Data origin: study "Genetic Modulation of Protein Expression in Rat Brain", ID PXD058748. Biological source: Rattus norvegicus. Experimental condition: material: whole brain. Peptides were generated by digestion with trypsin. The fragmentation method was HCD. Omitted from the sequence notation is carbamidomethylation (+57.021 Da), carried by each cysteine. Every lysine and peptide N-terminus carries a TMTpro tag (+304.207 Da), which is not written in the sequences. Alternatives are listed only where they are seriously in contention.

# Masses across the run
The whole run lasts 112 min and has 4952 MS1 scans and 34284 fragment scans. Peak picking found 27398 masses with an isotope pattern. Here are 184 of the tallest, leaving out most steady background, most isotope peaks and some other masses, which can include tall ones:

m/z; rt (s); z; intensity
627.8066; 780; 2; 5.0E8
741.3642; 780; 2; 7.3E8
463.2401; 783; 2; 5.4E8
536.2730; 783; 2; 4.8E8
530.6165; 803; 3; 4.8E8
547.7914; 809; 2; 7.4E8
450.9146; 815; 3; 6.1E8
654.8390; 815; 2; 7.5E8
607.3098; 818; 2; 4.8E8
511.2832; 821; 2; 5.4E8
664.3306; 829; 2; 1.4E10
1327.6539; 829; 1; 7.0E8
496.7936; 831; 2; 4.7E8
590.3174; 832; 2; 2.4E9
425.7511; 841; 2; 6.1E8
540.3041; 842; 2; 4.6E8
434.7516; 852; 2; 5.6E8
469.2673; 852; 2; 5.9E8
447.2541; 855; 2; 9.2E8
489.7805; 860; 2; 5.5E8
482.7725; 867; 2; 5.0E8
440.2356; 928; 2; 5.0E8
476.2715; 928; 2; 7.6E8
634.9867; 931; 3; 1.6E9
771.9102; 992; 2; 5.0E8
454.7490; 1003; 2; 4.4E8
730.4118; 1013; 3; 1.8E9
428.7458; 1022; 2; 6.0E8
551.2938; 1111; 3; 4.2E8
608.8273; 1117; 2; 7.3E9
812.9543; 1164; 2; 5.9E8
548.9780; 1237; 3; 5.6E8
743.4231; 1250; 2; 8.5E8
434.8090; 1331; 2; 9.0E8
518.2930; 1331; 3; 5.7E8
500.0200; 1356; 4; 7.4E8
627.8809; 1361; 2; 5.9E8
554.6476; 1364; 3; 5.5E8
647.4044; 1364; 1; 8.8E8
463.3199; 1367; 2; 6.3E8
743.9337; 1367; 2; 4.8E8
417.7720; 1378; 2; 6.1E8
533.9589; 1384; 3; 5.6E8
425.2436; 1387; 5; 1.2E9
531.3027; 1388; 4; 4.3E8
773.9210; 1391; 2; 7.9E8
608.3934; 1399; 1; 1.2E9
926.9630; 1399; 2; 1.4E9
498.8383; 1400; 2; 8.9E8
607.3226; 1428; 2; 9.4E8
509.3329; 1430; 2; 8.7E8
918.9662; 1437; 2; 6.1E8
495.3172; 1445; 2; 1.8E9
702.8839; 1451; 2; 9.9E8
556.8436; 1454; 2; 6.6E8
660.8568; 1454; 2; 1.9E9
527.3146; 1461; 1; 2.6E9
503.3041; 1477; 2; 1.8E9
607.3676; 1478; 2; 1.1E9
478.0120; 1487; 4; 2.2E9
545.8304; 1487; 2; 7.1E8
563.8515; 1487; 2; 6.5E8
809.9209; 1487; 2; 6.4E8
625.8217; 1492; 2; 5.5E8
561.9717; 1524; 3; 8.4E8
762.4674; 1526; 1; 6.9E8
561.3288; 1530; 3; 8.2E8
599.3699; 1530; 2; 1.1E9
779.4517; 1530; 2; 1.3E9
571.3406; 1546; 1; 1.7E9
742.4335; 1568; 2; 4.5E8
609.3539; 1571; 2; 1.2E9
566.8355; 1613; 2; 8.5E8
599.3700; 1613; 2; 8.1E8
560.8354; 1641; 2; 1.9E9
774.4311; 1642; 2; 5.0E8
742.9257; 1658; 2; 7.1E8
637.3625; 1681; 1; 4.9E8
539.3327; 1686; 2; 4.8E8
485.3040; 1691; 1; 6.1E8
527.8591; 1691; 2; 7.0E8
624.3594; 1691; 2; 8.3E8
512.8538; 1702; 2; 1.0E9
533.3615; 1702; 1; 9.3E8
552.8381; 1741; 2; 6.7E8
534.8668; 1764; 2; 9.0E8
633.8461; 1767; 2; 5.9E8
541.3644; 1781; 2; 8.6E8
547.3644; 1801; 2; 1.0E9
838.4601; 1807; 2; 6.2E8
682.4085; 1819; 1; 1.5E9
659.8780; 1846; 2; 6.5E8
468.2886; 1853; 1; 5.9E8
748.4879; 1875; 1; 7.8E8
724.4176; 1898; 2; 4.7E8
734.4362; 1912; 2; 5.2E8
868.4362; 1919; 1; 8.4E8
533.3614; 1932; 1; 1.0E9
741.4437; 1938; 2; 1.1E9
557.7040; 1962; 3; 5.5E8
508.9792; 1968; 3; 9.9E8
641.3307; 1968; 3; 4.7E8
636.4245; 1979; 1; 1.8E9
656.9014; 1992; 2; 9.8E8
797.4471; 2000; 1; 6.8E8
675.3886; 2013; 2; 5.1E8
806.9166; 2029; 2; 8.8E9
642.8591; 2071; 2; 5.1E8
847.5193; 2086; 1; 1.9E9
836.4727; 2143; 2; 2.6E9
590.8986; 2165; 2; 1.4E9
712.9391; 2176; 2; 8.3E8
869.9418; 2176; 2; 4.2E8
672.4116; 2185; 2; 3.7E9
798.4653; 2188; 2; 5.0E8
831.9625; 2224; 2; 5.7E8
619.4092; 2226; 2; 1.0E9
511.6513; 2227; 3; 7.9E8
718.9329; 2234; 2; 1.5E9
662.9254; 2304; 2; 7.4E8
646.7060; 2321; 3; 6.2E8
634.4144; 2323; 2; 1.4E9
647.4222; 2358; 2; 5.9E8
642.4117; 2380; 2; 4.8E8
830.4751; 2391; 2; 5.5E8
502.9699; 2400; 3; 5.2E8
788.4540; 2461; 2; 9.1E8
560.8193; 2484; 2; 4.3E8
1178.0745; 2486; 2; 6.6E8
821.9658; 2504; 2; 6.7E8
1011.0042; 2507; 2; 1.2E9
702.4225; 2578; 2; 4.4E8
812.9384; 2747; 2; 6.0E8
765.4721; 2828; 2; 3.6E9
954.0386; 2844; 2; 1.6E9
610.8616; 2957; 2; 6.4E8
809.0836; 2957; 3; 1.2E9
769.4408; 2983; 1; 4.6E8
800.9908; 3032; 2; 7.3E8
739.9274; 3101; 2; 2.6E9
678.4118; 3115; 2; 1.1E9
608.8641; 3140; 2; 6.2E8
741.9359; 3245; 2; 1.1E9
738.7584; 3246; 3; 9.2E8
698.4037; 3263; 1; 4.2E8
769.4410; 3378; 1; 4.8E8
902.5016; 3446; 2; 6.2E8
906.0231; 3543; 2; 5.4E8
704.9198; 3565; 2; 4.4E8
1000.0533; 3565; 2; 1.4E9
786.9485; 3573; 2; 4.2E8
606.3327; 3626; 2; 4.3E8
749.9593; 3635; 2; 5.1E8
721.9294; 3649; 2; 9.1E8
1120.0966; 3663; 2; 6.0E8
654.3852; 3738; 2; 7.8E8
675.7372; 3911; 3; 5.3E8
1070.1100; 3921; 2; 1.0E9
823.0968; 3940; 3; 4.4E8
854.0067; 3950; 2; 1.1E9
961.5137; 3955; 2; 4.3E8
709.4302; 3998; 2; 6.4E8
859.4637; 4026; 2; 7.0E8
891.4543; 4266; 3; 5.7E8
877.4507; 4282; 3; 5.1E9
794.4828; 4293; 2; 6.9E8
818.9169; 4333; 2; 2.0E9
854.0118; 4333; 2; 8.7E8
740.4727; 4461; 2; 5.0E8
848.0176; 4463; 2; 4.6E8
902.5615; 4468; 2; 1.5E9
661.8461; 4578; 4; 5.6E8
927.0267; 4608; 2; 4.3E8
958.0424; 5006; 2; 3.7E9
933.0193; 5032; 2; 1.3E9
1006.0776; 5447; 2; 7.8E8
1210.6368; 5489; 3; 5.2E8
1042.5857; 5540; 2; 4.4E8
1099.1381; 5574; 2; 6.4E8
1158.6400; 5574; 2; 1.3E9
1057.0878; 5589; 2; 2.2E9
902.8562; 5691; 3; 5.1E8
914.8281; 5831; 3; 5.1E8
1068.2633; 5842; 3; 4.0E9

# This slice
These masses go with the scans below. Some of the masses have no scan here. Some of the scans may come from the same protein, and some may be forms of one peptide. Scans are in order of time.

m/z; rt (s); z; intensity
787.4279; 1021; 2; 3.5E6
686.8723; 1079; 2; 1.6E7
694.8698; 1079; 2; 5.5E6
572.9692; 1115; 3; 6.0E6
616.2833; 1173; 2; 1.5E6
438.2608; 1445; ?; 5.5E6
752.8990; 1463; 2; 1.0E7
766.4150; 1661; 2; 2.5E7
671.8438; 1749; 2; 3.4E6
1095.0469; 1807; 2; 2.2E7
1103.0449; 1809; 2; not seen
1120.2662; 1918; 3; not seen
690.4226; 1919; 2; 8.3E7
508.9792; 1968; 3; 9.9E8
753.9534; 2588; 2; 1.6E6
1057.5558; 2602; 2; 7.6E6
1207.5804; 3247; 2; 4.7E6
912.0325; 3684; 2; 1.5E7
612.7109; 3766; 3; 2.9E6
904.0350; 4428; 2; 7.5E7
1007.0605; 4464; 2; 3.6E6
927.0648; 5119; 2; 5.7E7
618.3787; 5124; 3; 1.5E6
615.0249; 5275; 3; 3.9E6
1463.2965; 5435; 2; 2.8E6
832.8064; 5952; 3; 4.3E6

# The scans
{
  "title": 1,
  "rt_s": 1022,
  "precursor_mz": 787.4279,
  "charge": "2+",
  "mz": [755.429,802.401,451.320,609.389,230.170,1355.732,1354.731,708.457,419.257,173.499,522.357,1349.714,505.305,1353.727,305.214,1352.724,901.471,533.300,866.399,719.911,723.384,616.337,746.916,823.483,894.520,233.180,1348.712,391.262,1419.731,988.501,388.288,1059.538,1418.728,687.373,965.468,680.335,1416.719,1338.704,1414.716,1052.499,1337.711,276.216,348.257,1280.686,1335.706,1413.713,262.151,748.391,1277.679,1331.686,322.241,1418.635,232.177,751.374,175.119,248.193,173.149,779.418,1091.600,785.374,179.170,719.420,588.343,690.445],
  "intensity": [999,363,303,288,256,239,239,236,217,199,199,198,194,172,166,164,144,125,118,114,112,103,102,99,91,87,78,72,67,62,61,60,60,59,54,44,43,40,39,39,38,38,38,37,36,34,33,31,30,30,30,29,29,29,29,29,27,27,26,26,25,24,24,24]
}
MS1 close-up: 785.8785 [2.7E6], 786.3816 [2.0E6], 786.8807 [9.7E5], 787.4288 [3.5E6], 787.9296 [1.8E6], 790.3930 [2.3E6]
Ion assignments: 305.214 whole tag | 391.262 a1 | 419.257 b1 | 451.320 y1 | 505.305 a2 | 522.357 y2 | 533.300 b2 | 609.389 y3 | 616.337 b3-CH4SO | 680.335 b3 | 687.373 b4-CH4SO | 690.445 y4-H2O | 708.457 y4 | 751.374 b4 | 755.429 p-CH4SO 2+ | 802.401 b5-CH4SO | 823.483 y5 | 866.399 b5 | 894.520 y6 | 901.471 b6-CH4SO | 965.468 b6 | 988.501 b7-CH4SO | 1052.499 b7 | 1059.538 b8-CH4SO | 1091.600 y8-CH4SO
Suggested sequence: NNM[+15.9949]ADVSAK - 0.99

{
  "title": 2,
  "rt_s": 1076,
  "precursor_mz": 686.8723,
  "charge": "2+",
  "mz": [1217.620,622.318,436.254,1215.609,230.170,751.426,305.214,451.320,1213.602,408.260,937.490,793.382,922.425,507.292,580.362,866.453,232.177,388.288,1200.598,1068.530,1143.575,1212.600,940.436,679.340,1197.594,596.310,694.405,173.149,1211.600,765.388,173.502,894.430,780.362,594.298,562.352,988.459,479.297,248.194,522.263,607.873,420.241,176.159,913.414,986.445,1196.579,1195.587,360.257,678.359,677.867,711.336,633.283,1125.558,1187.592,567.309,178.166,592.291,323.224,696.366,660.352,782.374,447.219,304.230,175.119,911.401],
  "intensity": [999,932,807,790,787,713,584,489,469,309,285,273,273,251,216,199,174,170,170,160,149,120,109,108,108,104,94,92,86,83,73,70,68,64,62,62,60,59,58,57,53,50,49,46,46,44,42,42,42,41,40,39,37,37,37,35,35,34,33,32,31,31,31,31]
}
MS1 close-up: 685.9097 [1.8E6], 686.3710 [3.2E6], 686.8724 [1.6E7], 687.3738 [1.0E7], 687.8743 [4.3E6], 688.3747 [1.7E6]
Ion assignments: 305.214 whole tag | 408.260 a1 | 436.254 b1 | 451.320 y1 | 479.297 a2 | 507.292 b2 | 562.352 y2-H2O | 580.362 y2 | 622.318 b3 | 677.867 p-H2O 2+ | 678.359 p-NH3 2+ | 679.340 b4 | 694.405 y3 | 751.426 y4 | 765.388 a5 | 793.382 b5 | 866.453 y5 | 894.430 a6 | 922.425 b6 | 937.490 y6
Suggested sequence: MADGNEK - 0.99

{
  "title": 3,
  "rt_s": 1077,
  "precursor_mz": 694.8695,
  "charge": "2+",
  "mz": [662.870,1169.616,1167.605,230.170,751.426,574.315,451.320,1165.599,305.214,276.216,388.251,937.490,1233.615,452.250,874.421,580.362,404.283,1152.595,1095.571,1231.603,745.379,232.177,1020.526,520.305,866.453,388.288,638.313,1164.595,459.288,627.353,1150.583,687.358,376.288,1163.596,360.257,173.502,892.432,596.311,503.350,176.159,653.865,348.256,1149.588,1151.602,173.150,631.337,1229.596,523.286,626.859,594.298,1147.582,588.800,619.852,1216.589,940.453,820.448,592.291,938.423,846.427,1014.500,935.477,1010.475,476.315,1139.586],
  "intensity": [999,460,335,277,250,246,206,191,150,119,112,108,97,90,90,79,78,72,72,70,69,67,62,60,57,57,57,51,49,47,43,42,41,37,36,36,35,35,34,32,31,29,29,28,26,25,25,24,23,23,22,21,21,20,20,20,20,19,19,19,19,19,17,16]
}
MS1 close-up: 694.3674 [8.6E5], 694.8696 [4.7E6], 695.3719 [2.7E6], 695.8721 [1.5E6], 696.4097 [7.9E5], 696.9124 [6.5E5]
Against scan 2, the neutral mass is about 15.99 Da heavier. Recurring here: that scan's y1, y2, y4, y5 and y6. Shifted by that mass: that scan's b1 to 452.250, b2 to 523.286, b3 to 638.313, b6 to 938.423.
Ion assignments: 305.214 whole tag | 451.320 y1 | 452.250 b1 | 459.288 b2-CH4SO | 523.286 b2 | 574.315 b3-CH4SO | 580.362 y2 | 631.337 b4-CH4SO | 638.313 b3 | 662.870 p-CH4SO 2+ | 745.379 b5-CH4SO | 751.426 y4 | 866.453 y5 | 874.421 b6-CH4SO | 937.490 y6 | 938.423 b6
Suggested sequence: M[+15.9949]ADGNEK - 0.99

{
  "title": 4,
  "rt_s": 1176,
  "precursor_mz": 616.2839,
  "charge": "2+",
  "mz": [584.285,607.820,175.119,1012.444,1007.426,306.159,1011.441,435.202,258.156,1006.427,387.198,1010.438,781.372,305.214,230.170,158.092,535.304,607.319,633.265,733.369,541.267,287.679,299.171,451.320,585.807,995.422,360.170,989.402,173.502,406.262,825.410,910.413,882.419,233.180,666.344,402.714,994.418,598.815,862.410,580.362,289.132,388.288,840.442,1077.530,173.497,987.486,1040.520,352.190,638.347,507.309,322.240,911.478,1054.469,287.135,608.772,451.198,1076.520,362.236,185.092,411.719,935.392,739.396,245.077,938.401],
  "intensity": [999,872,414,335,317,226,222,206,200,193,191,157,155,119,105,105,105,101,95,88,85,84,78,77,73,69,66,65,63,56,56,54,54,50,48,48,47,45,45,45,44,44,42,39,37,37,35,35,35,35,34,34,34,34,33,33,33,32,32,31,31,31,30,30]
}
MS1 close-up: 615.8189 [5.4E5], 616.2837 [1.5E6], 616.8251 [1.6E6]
Ion assignments: 158.092 y1-NH3 | 175.119 y1 | 258.156 y2-CH4SO | 305.214 whole tag | 387.198 y3-CH4SO | 406.262 b1 | 451.198 y3 | 507.309 a2 | 535.304 b2 | 584.285 p-CH4SO 2+ | 633.265 y5-CH4SO | 638.347 a3 | 666.344 b3 | 781.372 b4 | 882.419 a5 | 910.413 b5
Suggested sequence: TEMDEM[+15.9949]R - 0.70 / TEM[+15.9949]DEMR - 0.20

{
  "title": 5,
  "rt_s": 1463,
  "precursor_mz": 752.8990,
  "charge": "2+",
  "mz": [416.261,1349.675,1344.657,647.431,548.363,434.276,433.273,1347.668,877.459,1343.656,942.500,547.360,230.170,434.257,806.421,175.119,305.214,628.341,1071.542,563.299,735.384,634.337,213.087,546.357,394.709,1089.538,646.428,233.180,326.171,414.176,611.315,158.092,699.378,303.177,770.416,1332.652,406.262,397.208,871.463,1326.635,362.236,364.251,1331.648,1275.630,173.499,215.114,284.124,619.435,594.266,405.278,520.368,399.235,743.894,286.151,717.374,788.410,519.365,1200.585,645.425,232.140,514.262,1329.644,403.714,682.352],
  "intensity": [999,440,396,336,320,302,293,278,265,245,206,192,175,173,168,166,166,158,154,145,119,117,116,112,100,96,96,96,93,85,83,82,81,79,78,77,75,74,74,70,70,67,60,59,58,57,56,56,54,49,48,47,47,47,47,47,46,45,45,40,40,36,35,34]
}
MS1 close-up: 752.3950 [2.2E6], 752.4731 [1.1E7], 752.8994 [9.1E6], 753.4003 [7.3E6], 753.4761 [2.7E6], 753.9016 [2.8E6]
Ion assignments: 158.092 y1-NH3 | 175.119 y1 | 213.087 PD internal | 215.114 y2-NH3 | 232.140 y2 | 284.124 APD internal | 286.151 y3-NH3 | 303.177 y3 | 305.214 whole tag | 326.171 PDL internal | 397.208 APDL internal | 399.235 y4-NH3 | 406.262 a1 | 416.261 y4 | 434.257 b1 | 514.262 y5-NH3 | 563.299 b2 | 611.315 y6-NH3 | 628.341 y6 | 634.337 b3 | 682.352 y7-NH3 | 699.378 y7 | 717.374 b4-H2O | 735.384 b4 | 743.894 p-H2O 2+ | 770.416 y8 | 788.410 b5-H2O | 806.421 b5 | 871.463 y9 | 877.459 b6 | 942.500 y10 | 1071.542 y11 | 1089.538 b8
Suggested sequence: EEATAAPDLAGR - 0.99

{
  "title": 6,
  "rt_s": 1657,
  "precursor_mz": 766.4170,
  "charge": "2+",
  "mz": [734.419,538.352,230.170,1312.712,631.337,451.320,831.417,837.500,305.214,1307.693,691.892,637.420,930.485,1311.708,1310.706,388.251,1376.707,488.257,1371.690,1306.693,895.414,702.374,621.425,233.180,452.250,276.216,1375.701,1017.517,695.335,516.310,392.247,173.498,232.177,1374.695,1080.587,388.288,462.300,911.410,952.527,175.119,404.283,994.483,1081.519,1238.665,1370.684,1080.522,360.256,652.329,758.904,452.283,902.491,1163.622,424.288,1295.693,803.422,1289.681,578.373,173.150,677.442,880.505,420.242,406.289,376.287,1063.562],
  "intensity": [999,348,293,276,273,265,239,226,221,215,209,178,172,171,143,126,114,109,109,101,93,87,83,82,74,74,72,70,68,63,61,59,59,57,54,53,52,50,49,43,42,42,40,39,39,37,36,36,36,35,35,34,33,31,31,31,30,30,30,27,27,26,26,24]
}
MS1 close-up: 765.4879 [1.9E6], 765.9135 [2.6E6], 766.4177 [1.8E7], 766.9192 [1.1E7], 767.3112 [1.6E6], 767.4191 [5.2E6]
Ion assignments: 305.214 whole tag | 392.247 b1 | 451.320 y1 | 621.425 y3 | 652.329 b3 | 880.505 y6 | 911.410 b6 | 1081.519 b8
Suggested sequence: SMEGSDGIK - 0.90

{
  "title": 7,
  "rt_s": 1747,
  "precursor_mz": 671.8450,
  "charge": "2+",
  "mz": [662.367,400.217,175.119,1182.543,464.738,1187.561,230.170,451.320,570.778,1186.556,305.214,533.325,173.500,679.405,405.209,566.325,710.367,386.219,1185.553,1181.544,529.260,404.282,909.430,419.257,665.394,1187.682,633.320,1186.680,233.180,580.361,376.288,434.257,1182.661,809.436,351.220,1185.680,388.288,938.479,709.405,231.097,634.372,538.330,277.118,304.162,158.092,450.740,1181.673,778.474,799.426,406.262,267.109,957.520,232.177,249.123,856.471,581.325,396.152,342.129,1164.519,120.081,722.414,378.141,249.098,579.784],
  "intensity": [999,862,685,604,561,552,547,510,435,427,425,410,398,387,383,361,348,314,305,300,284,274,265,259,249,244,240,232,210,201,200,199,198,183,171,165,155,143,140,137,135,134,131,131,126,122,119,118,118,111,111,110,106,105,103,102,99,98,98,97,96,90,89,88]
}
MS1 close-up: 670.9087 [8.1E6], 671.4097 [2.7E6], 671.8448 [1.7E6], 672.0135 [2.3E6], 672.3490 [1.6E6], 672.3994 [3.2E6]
Ion assignments: 120.081 F immonium | 158.092 y1-NH3 | 175.119 y1 | 304.162 y2 | 305.214 whole tag | 405.209 y3 | 406.262 a1 | 434.257 b1 | 581.325 b2 | 633.320 y5 | 710.367 b3 | 809.436 b4 | 909.430 y7 | 938.479 b5
Suggested sequence: EFEVETER - 0.99

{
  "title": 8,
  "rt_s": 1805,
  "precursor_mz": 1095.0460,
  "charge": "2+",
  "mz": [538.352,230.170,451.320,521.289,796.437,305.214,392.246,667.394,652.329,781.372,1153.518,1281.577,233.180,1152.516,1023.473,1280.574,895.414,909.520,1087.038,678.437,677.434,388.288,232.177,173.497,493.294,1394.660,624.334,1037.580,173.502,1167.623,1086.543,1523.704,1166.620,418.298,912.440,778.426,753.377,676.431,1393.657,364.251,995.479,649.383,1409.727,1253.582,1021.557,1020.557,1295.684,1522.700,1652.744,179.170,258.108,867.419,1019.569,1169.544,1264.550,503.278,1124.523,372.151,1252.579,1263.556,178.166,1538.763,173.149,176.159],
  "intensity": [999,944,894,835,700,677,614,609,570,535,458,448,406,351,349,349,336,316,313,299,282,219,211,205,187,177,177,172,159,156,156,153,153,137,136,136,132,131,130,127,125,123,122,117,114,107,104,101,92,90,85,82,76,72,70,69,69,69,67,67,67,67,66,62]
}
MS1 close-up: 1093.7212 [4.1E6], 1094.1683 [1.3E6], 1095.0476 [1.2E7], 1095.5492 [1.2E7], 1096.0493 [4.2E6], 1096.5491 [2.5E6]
Ion assignments: 258.108 QE internal | 305.214 whole tag | 364.251 a1 | 372.151 ENQ internal | 392.246 b1 | 451.320 y1 | 493.294 a2 | 503.278 b2-H2O | 521.289 b2 | 538.352 y2 | 624.334 a3 | 649.383 y3-H2O | 652.329 b3 | 667.394 y3 | 753.377 a4 | 778.426 y4-H2O | 781.372 b4 | 796.437 y4 | 867.419 a5 | 895.414 b5 | 909.520 y5 | 995.479 a6 | 1019.569 y6-H2O | 1020.557 y6-NH3 | 1021.557 y6-NH3 iso1 | 1023.473 b6 | 1037.580 y6 | 1086.543 p-NH3 2+ | 1087.038 p-NH3 2+ iso1 | 1124.523 a7 | 1152.516 b7 | 1153.518 b7 iso1 | 1166.620 y7 | 1167.623 y7 iso1 | 1252.579 a8 | 1263.556 b8-NH3 | 1264.550 b8-NH3 iso1 | 1280.574 b8 | 1281.577 b8 iso1 | 1393.657 b9 | 1394.660 b9 iso1 | 1522.700 b10 | 1523.704 b10 iso1
Suggested sequence: SEMENQEQIEESK - 0.99

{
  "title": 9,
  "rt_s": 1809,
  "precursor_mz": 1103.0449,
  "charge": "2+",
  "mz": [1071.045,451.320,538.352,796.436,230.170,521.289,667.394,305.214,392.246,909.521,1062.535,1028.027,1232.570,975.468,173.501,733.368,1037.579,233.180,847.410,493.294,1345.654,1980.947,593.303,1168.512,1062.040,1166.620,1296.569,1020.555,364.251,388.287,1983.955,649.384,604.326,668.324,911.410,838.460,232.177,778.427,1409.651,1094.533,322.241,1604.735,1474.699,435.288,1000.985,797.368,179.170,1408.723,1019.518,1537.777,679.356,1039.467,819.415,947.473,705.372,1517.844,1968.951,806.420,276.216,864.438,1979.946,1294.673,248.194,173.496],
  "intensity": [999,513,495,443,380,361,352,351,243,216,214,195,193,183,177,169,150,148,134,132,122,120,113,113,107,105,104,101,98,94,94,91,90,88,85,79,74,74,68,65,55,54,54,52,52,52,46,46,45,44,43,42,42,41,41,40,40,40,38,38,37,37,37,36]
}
Against scan 8, this peptide measures about 16.00 Da heavier. Shared peaks include that scan's b2, y1, y2, y3, y4, y5, y6 and y7. Shifted by that mass: scan 8's b3 to 668.324, b4 to 797.368, b5 to 911.410, b6 to 1039.467, b7 to 1168.512.
Ion assignments: 305.214 whole tag | 364.251 a1 | 392.246 b1 | 451.320 y1 | 493.294 a2 | 521.289 b2 | 538.352 y2 | 604.326 b3-CH4SO | 649.384 y3-H2O | 667.394 y3 | 668.324 b3 | 733.368 b4-CH4SO | 778.427 y4-H2O | 796.436 y4 | 797.368 b4 | 847.410 b5-CH4SO | 909.521 y5 | 911.410 b5 | 975.468 b6-CH4SO | 1020.555 y6-NH3 | 1037.579 y6 | 1039.467 b6 | 1071.045 p-CH4SO 2+ | 1094.533 p-NH3 2+ | 1166.620 y7 | 1168.512 b7 | 1232.570 b8-CH4SO | 1294.673 y8 | 1296.569 b8 | 1345.654 b9-CH4SO | 1408.723 y9 | 1409.651 b9 | 1474.699 b10-CH4SO | 1537.777 y10
Suggested sequence: SEM[+15.9949]ENQEQIEESK - 0.99

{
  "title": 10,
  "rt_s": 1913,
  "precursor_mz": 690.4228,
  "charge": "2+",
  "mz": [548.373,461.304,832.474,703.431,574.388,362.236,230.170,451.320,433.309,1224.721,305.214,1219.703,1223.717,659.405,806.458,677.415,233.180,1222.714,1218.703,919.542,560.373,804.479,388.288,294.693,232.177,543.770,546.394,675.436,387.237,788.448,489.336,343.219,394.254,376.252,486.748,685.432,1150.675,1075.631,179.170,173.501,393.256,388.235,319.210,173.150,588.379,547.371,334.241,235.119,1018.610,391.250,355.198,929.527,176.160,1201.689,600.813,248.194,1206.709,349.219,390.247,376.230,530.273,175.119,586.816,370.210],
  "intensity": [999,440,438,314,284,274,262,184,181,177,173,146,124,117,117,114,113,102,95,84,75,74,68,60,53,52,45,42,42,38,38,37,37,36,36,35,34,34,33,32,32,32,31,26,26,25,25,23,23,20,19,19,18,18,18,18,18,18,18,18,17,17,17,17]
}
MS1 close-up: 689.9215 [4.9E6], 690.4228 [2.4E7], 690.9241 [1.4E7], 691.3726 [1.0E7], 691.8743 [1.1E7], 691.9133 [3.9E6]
Ion assignments: 305.214 whole tag | 334.241 a1 | 362.236 b1 | 433.309 a2 | 451.320 y1 | 461.304 b2 | 546.394 a3 | 548.373 y2 | 574.388 b3 | 659.405 y3-H2O | 675.436 a4 | 677.415 y3 | 703.431 b4 | 788.448 y4-H2O | 804.479 a5 | 806.458 y4 | 832.474 b5 | 919.542 y5 | 929.527 b6 | 1018.610 y6
Suggested sequence: GVIEEPK - 0.99

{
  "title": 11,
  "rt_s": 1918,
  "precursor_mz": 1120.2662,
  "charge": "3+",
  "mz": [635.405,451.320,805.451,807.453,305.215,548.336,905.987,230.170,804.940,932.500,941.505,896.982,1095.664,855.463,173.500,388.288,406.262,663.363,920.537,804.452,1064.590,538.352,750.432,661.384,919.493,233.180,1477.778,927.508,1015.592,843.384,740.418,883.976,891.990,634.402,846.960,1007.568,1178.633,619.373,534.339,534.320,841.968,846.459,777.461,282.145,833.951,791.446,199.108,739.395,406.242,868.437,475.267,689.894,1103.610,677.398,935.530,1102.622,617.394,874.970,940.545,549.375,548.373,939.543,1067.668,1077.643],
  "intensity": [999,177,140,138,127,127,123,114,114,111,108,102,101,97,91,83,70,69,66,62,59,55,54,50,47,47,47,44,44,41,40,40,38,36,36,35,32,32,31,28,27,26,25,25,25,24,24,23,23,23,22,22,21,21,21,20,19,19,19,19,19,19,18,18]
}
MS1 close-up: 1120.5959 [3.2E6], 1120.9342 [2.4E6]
Ion assignments: 199.108 PT internal | 305.215 whole tag | 406.262 b1 | 451.320 y1 | 534.320 b2 | 538.352 y2 | 548.336 b4 2+ | 617.394 y3-H2O | 635.405 y3 | 661.384 b6 2+ | 663.363 b3 | 689.894 b7 2+ | 739.395 y12 2+ | 740.418 b8 2+ | 750.432 y4 | 804.940 b9 2+ | 807.453 y5 | 846.459 b10-H2O 2+ | 846.960 b10-H2O 2+ iso1 | 855.463 b10 2+ | 896.982 b11-H2O 2+ | 905.987 b11 2+ | 920.537 y6 | 932.500 b12-H2O 2+ | 941.505 b12 2+ | 1007.568 y7 | 1064.590 y8 | 1067.668 a4 | 1095.664 b4 | 1178.633 y9 | 1477.778 y12
Suggested sequence: TQEKPEGTETTAPTTNGSLGDPSK - 0.99

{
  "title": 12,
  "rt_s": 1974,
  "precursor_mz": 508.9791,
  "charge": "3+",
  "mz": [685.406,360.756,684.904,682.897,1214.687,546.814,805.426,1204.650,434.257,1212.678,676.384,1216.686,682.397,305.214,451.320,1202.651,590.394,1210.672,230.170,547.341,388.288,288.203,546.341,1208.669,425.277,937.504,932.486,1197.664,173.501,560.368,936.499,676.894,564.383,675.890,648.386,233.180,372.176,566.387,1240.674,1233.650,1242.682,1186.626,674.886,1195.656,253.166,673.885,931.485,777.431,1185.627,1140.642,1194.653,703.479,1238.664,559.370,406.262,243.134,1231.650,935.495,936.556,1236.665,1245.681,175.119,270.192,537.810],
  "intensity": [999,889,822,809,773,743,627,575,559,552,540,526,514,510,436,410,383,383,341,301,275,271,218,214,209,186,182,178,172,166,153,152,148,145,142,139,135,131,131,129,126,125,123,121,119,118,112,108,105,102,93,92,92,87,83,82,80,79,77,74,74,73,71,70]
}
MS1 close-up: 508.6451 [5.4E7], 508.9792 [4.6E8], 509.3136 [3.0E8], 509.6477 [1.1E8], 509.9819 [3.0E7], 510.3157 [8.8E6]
Ion assignments: 305.214 whole tag | 360.756 y3 2+ | 372.176 LEE internal | 406.262 a1 | 425.277 y4 2+ | 434.257 b1 | 451.320 y1 | 537.810 b6 2+ | 546.341 y6 2+ | 547.341 b2 | 590.394 y2-NH3 | 648.386 a3 | 676.384 b3 | 703.479 y3-NH3 | 777.431 a4 | 805.426 b4
Suggested sequence: ELEELRK - 0.40 / ELEEIRK - 0.25

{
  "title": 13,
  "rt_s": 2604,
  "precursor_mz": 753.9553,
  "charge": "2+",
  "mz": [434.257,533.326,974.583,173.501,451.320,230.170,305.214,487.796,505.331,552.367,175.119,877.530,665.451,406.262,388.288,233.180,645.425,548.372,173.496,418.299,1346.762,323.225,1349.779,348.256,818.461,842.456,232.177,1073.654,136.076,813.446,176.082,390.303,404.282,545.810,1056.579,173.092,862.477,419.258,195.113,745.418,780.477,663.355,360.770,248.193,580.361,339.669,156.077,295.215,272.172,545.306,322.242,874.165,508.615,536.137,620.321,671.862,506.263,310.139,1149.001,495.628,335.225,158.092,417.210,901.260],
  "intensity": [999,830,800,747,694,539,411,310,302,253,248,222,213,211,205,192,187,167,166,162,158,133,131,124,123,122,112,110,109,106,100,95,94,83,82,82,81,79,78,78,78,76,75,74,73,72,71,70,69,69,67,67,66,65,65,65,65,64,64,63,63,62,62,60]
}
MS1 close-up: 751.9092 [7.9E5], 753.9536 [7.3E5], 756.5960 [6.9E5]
Ion assignments: 195.113 PP internal | 305.214 whole tag | 310.139 PPD internal | 406.262 a1 | 434.257 b1 | 451.320 y1 | 487.796 y6 2+ | 505.331 a2 | 533.326 b2 | 552.367 y2 | 665.451 y3 | 780.477 y4 | 842.456 b5 | 877.530 y5 | 974.583 y6 | 1056.579 b7 | 1073.654 y7
Suggested sequence: EVPPDITK - 0.99

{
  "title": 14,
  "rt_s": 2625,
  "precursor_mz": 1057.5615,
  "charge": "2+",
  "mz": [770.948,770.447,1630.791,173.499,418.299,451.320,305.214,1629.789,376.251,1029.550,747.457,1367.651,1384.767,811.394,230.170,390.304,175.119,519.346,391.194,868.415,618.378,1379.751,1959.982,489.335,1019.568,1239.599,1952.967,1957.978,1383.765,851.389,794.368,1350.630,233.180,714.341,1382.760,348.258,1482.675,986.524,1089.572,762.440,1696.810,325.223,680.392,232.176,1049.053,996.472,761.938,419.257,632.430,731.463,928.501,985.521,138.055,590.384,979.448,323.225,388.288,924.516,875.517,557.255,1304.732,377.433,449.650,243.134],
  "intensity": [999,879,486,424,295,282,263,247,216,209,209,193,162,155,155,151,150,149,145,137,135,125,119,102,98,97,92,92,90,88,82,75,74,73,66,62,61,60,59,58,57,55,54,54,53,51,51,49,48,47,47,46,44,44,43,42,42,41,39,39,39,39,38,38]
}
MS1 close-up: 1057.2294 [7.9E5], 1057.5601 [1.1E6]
Ion assignments: 175.119 y1 | 305.214 whole tag | 390.304 a1 | 391.194 y3 | 418.299 b1 | 519.346 b2 | 632.430 b3 | 714.341 y6 | 747.457 b4 | 794.368 y7-NH3 | 811.394 y7 | 851.389 y8-NH3 | 868.415 y8 | 875.517 b5 | 979.448 y9-NH3 | 996.472 y9 | 1019.568 b7 | 1239.599 y12 | 1350.630 y13-NH3 | 1367.651 y13 | 1382.760 b11-H2O | 1383.765 b11-H2O iso1 | 1482.675 y14 | 1696.810 y16
Suggested sequence: LTLDQGSVQGPPPESER - 0.90

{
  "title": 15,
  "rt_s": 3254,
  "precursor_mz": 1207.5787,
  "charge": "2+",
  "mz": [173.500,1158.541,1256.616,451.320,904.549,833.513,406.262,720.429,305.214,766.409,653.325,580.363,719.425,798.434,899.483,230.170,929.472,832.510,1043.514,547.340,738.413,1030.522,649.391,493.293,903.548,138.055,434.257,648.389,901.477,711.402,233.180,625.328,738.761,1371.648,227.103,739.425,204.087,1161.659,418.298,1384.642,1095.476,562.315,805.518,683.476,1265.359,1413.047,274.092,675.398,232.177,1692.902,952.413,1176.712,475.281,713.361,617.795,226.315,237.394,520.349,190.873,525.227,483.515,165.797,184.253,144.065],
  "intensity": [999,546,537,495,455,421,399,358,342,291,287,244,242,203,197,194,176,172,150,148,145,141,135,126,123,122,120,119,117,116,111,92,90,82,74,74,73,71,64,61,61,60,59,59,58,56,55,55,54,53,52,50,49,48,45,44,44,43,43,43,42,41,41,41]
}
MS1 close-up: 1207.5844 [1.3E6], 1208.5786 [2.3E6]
Ion assignments: 227.103 PE internal | 305.214 whole tag | 406.262 b1 | 451.320 y1 | 475.281 b2-H2O | 493.293 b2 | 580.363 y2 | 625.328 a3 | 653.325 b3 | 711.402 y3 | 738.413 a4 | 766.409 b4 | 798.434 y4 | 899.483 y5 | 901.477 a5 | 929.472 b5 | 1030.522 y6 | 1043.514 b6 | 1158.541 b7 | 1256.616 y8 | 1371.648 y9 | 1384.642 b9
Suggested sequence: TSCLYNDPEMTSMEK - 0.99

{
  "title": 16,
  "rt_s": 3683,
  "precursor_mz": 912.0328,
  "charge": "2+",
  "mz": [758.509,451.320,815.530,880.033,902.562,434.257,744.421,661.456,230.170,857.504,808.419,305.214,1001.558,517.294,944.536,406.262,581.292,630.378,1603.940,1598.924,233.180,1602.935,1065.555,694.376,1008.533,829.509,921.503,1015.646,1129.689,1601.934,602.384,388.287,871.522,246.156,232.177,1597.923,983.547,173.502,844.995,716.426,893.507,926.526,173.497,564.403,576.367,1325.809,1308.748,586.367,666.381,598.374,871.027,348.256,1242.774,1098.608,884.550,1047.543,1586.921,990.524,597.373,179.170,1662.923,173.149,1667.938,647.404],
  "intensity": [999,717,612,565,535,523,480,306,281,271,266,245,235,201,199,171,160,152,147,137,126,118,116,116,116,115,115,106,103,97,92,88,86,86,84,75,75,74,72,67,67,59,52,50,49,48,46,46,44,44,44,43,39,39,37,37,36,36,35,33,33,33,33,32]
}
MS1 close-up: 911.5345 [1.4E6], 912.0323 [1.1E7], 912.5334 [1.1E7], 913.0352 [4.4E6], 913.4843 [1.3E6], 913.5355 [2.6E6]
Ion assignments: 305.214 whole tag | 406.262 a1 | 434.257 b1 | 451.320 y1 | 517.294 b2-CH4SO | 564.403 y2 | 581.292 b2 | 630.378 b3-CH4SO | 661.456 y3 | 666.381 a3 | 694.376 b3 | 744.421 b4-CH4SO | 758.509 y4 | 808.419 b4 | 815.530 y5 | 857.504 b5-CH4SO | 880.033 p-CH4SO 2+ | 884.550 y6-H2O | 893.507 a5 | 902.562 y6 | 921.503 b5 | 944.536 b6-CH4SO | 990.524 b6-H2O | 1001.558 b7-CH4SO | 1008.533 b6 | 1015.646 y7 | 1047.543 b7-H2O | 1065.555 b7 | 1098.608 b8-CH4SO | 1129.689 y8 | 1242.774 y9 | 1308.748 b10-CH4SO | 1325.809 y10-CH4SO
Suggested sequence: EM[+15.9949]LNISGPPLK - 0.99

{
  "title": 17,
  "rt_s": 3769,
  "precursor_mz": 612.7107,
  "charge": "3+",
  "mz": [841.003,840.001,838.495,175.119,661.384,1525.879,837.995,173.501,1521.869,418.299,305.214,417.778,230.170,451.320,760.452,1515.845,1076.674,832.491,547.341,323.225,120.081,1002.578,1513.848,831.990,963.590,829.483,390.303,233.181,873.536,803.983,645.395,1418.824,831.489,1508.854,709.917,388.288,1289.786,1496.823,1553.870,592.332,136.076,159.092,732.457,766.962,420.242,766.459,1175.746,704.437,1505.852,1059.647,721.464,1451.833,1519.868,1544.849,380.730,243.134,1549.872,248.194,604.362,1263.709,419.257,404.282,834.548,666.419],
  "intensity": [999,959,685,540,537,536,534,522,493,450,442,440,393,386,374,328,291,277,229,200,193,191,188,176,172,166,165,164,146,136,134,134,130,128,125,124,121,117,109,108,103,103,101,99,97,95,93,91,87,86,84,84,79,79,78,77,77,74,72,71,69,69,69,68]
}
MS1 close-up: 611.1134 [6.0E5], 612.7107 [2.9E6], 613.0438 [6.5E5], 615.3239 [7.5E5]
Ion assignments: 305.214 whole tag | 390.303 a1 | 417.778 y4 2+ | 418.299 b1 | 451.320 y1 | 704.437 y3-NH3 | 709.917 y9 2+ | 721.464 y3 | 732.457 a4 | 760.452 b4 | 834.548 y4 | 873.536 b5 | 963.590 y5 | 1002.578 b6 | 1059.647 y6-NH3 | 1076.674 y6 | 1418.824 y9
Suggested sequence: LNVELELNRK - 0.85 / LNEVLELNRK - 0.15

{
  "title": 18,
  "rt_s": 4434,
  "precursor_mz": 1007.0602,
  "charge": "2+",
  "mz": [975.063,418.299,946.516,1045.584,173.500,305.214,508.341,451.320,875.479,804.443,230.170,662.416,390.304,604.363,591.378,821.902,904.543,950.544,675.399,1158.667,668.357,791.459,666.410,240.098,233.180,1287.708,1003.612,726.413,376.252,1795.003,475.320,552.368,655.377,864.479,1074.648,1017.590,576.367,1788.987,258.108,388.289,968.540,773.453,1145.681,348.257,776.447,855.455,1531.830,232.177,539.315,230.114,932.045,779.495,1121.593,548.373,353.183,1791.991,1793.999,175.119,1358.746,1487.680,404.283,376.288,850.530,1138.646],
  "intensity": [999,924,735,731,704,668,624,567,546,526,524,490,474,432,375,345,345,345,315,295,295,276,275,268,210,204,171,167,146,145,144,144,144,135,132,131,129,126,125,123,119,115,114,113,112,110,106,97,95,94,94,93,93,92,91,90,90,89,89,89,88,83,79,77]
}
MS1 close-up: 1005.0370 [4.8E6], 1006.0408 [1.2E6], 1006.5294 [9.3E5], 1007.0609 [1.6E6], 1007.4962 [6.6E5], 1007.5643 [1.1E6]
Ion assignments: 240.098 GEA-H2O internal | 258.108 GEA internal | 305.214 whole tag | 390.304 a1 | 418.299 b1 | 451.320 y1 | 475.320 b2 | 508.341 y2 | 576.367 a3 | 591.378 y3-CH4SO | 604.363 b3 | 655.377 y3 | 662.416 y4-CH4SO | 675.399 b4 | 726.413 y4 | 776.447 a5 | 791.459 y5-CH4SO | 804.443 b5 | 855.455 y5 | 875.479 b6 | 904.543 y6-CH4SO | 946.516 b7 | 968.540 y6 | 975.063 p-CH4SO 2+ | 1003.612 y7-CH4SO | 1017.590 a8 | 1045.584 b8 | 1074.648 y8-CH4SO | 1138.646 y8 | 1145.681 y9-CH4SO | 1158.667 b9 | 1287.708 b10 | 1358.746 b11 | 1531.830 y13-CH4SO
Suggested sequence: IGEAEAAVIEAM[+15.9949]GK - 0.99

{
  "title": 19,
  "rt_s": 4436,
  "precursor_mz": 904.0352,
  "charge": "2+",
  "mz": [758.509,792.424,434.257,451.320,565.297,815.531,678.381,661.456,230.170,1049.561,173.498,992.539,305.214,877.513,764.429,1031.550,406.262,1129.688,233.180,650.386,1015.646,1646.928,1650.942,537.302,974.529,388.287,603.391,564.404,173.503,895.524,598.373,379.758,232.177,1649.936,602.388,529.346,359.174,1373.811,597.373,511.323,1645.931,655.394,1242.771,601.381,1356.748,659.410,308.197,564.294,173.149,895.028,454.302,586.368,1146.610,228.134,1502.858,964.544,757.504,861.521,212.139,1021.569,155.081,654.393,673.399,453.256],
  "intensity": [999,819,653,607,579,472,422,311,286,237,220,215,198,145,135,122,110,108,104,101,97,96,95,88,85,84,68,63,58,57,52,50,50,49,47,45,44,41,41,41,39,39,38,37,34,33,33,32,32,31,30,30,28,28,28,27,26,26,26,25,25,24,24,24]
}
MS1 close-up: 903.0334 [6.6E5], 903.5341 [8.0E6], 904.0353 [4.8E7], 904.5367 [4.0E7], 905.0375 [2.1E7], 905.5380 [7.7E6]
Relative to scan 16, this peptide measures about 16.00 Da lighter. The peaks in common include that scan's y1, y2, y3, y4, y5, y7, y8 and y9. Moved by the same mass: that scan's b2 to 565.297, b3 to 678.381, b4 to 792.424, b6 to 992.539, b7 to 1049.561.
Ion assignments: 155.081 GP internal | 228.134 LN internal | 305.214 whole tag | 308.197 PPL internal | 359.174 MLN internal | 406.262 a1 | 434.257 b1 | 451.320 y1 | 537.302 a2 | 564.404 y2 | 565.297 b2 | 650.386 a3 | 661.456 y3 | 678.381 b3 | 758.509 y4 | 764.429 a4 | 792.424 b4 | 815.531 y5 | 895.028 p-H2O 2+ | 895.524 p-NH3 2+ | 964.544 a6 | 974.529 b6-H2O | 992.539 b6 | 1015.646 y7 | 1021.569 a7 | 1031.550 b7-H2O | 1049.561 b7 | 1129.688 y8 | 1146.610 b8 | 1242.771 y9 | 1356.748 b10 | 1373.811 y10
Suggested sequence: EMLNISGPPLK - 0.99

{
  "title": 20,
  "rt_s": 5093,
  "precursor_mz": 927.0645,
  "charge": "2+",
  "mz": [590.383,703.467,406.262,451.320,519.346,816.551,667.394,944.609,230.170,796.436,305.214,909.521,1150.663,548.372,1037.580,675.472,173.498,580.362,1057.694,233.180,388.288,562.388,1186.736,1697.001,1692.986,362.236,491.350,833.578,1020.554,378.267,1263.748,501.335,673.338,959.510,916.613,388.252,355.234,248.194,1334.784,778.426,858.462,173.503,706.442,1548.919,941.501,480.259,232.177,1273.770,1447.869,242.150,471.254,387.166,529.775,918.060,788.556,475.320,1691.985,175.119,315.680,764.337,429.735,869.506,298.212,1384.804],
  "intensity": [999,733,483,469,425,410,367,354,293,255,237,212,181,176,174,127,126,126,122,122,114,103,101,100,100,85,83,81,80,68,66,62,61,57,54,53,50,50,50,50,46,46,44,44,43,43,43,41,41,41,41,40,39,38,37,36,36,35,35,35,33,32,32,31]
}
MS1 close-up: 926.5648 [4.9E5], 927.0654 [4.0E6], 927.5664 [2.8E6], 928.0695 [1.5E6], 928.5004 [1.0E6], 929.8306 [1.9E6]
Ion assignments: 242.150 LQ internal | 298.212 LAI internal | 305.214 whole tag | 355.234 ILQ internal | 378.267 a1 | 406.262 b1 | 451.320 y1 | 491.350 a2 | 501.335 b2-H2O | 519.346 b2 | 562.388 a3 | 580.362 y2 | 590.383 b3 | 667.394 y3 | 675.472 a4 | 703.467 b4 | 778.426 y4-H2O | 788.556 a5 | 796.436 y4 | 816.551 b5 | 909.521 y5 | 916.613 a6 | 918.060 p-H2O 2+ | 944.609 b6 | 1020.554 y6-NH3 | 1037.580 y6 | 1057.694 b7 | 1150.663 y7 | 1186.736 b8 | 1263.748 y8 | 1273.770 b9 | 1334.784 y9 | 1384.804 b10-H2O | 1447.869 y10
Suggested sequence: TLAILQIESEK - 0.99

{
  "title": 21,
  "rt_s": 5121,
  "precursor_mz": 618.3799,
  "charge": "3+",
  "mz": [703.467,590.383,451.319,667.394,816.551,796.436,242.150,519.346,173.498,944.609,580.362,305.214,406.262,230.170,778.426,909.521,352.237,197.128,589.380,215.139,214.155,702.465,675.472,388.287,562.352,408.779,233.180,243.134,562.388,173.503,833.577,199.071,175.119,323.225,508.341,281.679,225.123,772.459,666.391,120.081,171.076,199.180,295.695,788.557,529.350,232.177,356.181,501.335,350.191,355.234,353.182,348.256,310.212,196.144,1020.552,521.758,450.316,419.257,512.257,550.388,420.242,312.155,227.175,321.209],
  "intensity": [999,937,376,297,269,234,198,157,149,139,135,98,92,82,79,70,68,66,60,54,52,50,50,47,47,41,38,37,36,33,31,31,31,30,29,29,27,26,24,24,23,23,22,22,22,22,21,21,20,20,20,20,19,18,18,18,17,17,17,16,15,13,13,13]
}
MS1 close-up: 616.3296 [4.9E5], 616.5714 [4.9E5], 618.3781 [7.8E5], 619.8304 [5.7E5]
Same neutral mass as scan 20, at another charge and at about the same time. Recurring here: scan 20's b4, b5, b6, y1, y2, y3, y4 and y5.
Ion assignments: 199.180 IL-CO internal | 214.155 LQ-CO internal | 215.139 IE-CO internal | 225.123 IE-H2O internal | 227.175 IL internal | 242.150 LQ internal | 243.134 IE internal | 281.679 y2-H2O 2+ | 305.214 whole tag | 355.234 ILQ internal | 406.262 b1 | 451.319 y1 | 501.335 b2-H2O | 519.346 b2 | 562.352 y2-H2O | 562.388 a3 | 580.362 y2 | 590.383 b3 | 667.394 y3 | 675.472 a4 | 703.467 b4 | 778.426 y4-H2O | 788.557 a5 | 796.436 y4 | 816.551 b5 | 909.521 y5 | 944.609 b6 | 1020.552 y6-NH3
Suggested sequence: TLAILQIESEK - 0.99

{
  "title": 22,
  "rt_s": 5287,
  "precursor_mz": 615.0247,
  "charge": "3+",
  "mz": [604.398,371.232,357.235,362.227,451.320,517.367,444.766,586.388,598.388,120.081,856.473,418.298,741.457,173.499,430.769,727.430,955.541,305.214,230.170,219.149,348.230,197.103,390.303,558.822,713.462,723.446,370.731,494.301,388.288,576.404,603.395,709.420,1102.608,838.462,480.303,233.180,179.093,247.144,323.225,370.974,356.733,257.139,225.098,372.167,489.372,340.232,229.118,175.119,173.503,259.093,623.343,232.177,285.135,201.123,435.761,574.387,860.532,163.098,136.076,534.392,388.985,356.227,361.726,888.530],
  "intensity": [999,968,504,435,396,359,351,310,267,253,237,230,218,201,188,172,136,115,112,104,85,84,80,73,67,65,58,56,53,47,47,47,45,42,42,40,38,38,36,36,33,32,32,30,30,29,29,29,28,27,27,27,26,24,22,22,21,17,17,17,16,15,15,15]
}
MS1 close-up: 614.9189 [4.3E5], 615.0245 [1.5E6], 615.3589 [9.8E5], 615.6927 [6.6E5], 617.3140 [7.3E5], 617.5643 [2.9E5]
Ion assignments: 120.081 F immonium | 197.103 SH-CO internal | 201.123 VE-CO internal | 219.149 FV-CO internal | 225.098 SH internal | 229.118 VE internal | 247.144 FV internal | 257.139 HF-CO internal | 259.093 EE internal | 285.135 HF internal | 305.214 whole tag | 362.227 b4-H2O 2+ | 371.232 b4 2+ | 372.167 SHF internal | 390.303 a1 | 418.298 b1 | 435.761 b5-H2O 2+ | 444.766 b5 2+ | 451.320 y1 | 489.372 a2 | 494.301 b6 2+ | 517.367 b2 | 558.822 b7 2+ | 576.404 a3 | 586.388 b3-H2O | 598.388 y2 | 604.398 b3 | 623.343 b8 2+ | 709.420 y3-H2O | 713.462 a4 | 723.446 b4-H2O | 727.430 y3 | 741.457 b4 | 838.462 y4-H2O | 856.473 y4 | 860.532 a5 | 888.530 b5 | 955.541 y5 | 1102.608 y6
Suggested sequence: LVSHFVEEFK - 0.99

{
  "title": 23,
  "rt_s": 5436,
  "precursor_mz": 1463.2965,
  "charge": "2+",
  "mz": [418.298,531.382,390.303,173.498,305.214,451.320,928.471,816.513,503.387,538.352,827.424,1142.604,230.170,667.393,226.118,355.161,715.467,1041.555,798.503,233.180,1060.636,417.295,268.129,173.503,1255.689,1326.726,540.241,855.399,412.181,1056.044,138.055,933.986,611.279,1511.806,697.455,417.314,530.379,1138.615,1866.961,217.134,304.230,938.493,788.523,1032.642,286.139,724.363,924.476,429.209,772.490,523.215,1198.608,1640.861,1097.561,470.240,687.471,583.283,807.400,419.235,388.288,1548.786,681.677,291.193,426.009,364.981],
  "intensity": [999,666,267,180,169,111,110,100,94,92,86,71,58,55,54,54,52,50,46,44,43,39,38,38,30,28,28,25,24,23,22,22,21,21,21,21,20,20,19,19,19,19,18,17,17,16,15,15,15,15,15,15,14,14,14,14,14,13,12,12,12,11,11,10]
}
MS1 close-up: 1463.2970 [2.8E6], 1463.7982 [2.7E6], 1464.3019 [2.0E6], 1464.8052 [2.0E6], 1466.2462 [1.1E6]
Ion assignments: 226.118 PQ internal | 268.129 PST-H2O internal | 286.139 PST internal | 305.214 whole tag | 355.161 PQE internal | 390.303 a1 | 412.181 PQEG internal | 418.298 b1 | 451.320 y1 | 470.240 PFPQ internal | 503.387 a2 | 531.382 b2 | 538.352 y2 | 540.241 PQEGQ internal | 611.279 PQEGQA internal | 667.393 y3 | 687.471 a4 | 697.455 b4-H2O | 715.467 b4 | 788.523 a5 | 798.503 b5-H2O | 816.513 b5 | 827.424 y4 | 924.476 y14-H2O 2+ | 928.471 y5 | 1032.642 a7 | 1041.555 y6 | 1060.636 b7 | 1097.561 y17-NH3 2+ | 1142.604 y7 | 1255.689 y8 | 1326.726 y9 | 1511.806 y11 | 1640.861 y12
Suggested sequence: IIPSTPFPQEGQALTLTCESK - 0.99

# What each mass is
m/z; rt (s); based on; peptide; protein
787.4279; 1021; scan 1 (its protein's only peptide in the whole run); NNM[+15.9949]ADVSAK; Rusf1 (rests on one peptide)
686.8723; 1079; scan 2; MADGNEK; Ywhah
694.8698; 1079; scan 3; M[+15.9949]ADGNEK; Ywhah
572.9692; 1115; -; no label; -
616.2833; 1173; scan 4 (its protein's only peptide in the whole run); TEMDEM[+15.9949]R (site uncertain); Mtcl3 (rests on one peptide)
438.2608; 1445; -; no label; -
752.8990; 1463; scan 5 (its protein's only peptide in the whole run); EEATAAPDLAGR; Tamalin (rests on one peptide)
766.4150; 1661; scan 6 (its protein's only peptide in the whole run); SMEGSDGIK; Dtx3l (rests on one peptide)
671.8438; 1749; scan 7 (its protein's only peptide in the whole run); EFEVETER; Mcc (rests on one peptide)
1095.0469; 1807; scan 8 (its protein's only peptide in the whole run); SEMENQEQIEESK; Tmx3 (rests on one peptide)
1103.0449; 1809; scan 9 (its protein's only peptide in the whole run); SEM[+15.9949]ENQEQIEESK; Tmx3 (rests on one peptide)
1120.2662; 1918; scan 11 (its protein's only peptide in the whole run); TQEKPEGTETTAPTTNGSLGDPSK; Lmcd1 (rests on one peptide)
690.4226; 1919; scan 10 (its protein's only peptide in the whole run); GVIEEPK; Gid8 (rests on one peptide)
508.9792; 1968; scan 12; ELEELRK (only a guess); Tubgcp2, if the peptide is right
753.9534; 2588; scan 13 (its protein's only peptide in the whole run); EVPPDITK; Thoc2 (rests on one peptide)
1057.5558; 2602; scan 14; LTLDQGSVQGPPPESER; Tubgcp2
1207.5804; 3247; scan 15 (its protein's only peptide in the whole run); TSCLYNDPEMTSMEK; Prune2 (rests on one peptide)
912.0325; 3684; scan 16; EM[+15.9949]LNISGPPLK; Lap3
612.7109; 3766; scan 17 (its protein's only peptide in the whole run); LNVELELNRK; Ccdc73 (rests on one peptide)
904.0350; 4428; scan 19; EMLNISGPPLK; Lap3
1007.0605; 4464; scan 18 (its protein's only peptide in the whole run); IGEAEAAVIEAM[+15.9949]GK; Flot2 (rests on one peptide)
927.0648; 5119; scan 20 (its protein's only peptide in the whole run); TLAILQIESEK; Ndufb5 (rests on one peptide)
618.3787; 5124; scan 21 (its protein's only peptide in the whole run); TLAILQIESEK; Ndufb5 (rests on one peptide)
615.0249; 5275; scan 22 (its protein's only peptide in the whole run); LVSHFVEEFK; Hspa1b (or a close relative) (rests on one peptide)
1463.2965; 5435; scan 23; IIPSTPFPQEGQALTLTCESK; Cadm2
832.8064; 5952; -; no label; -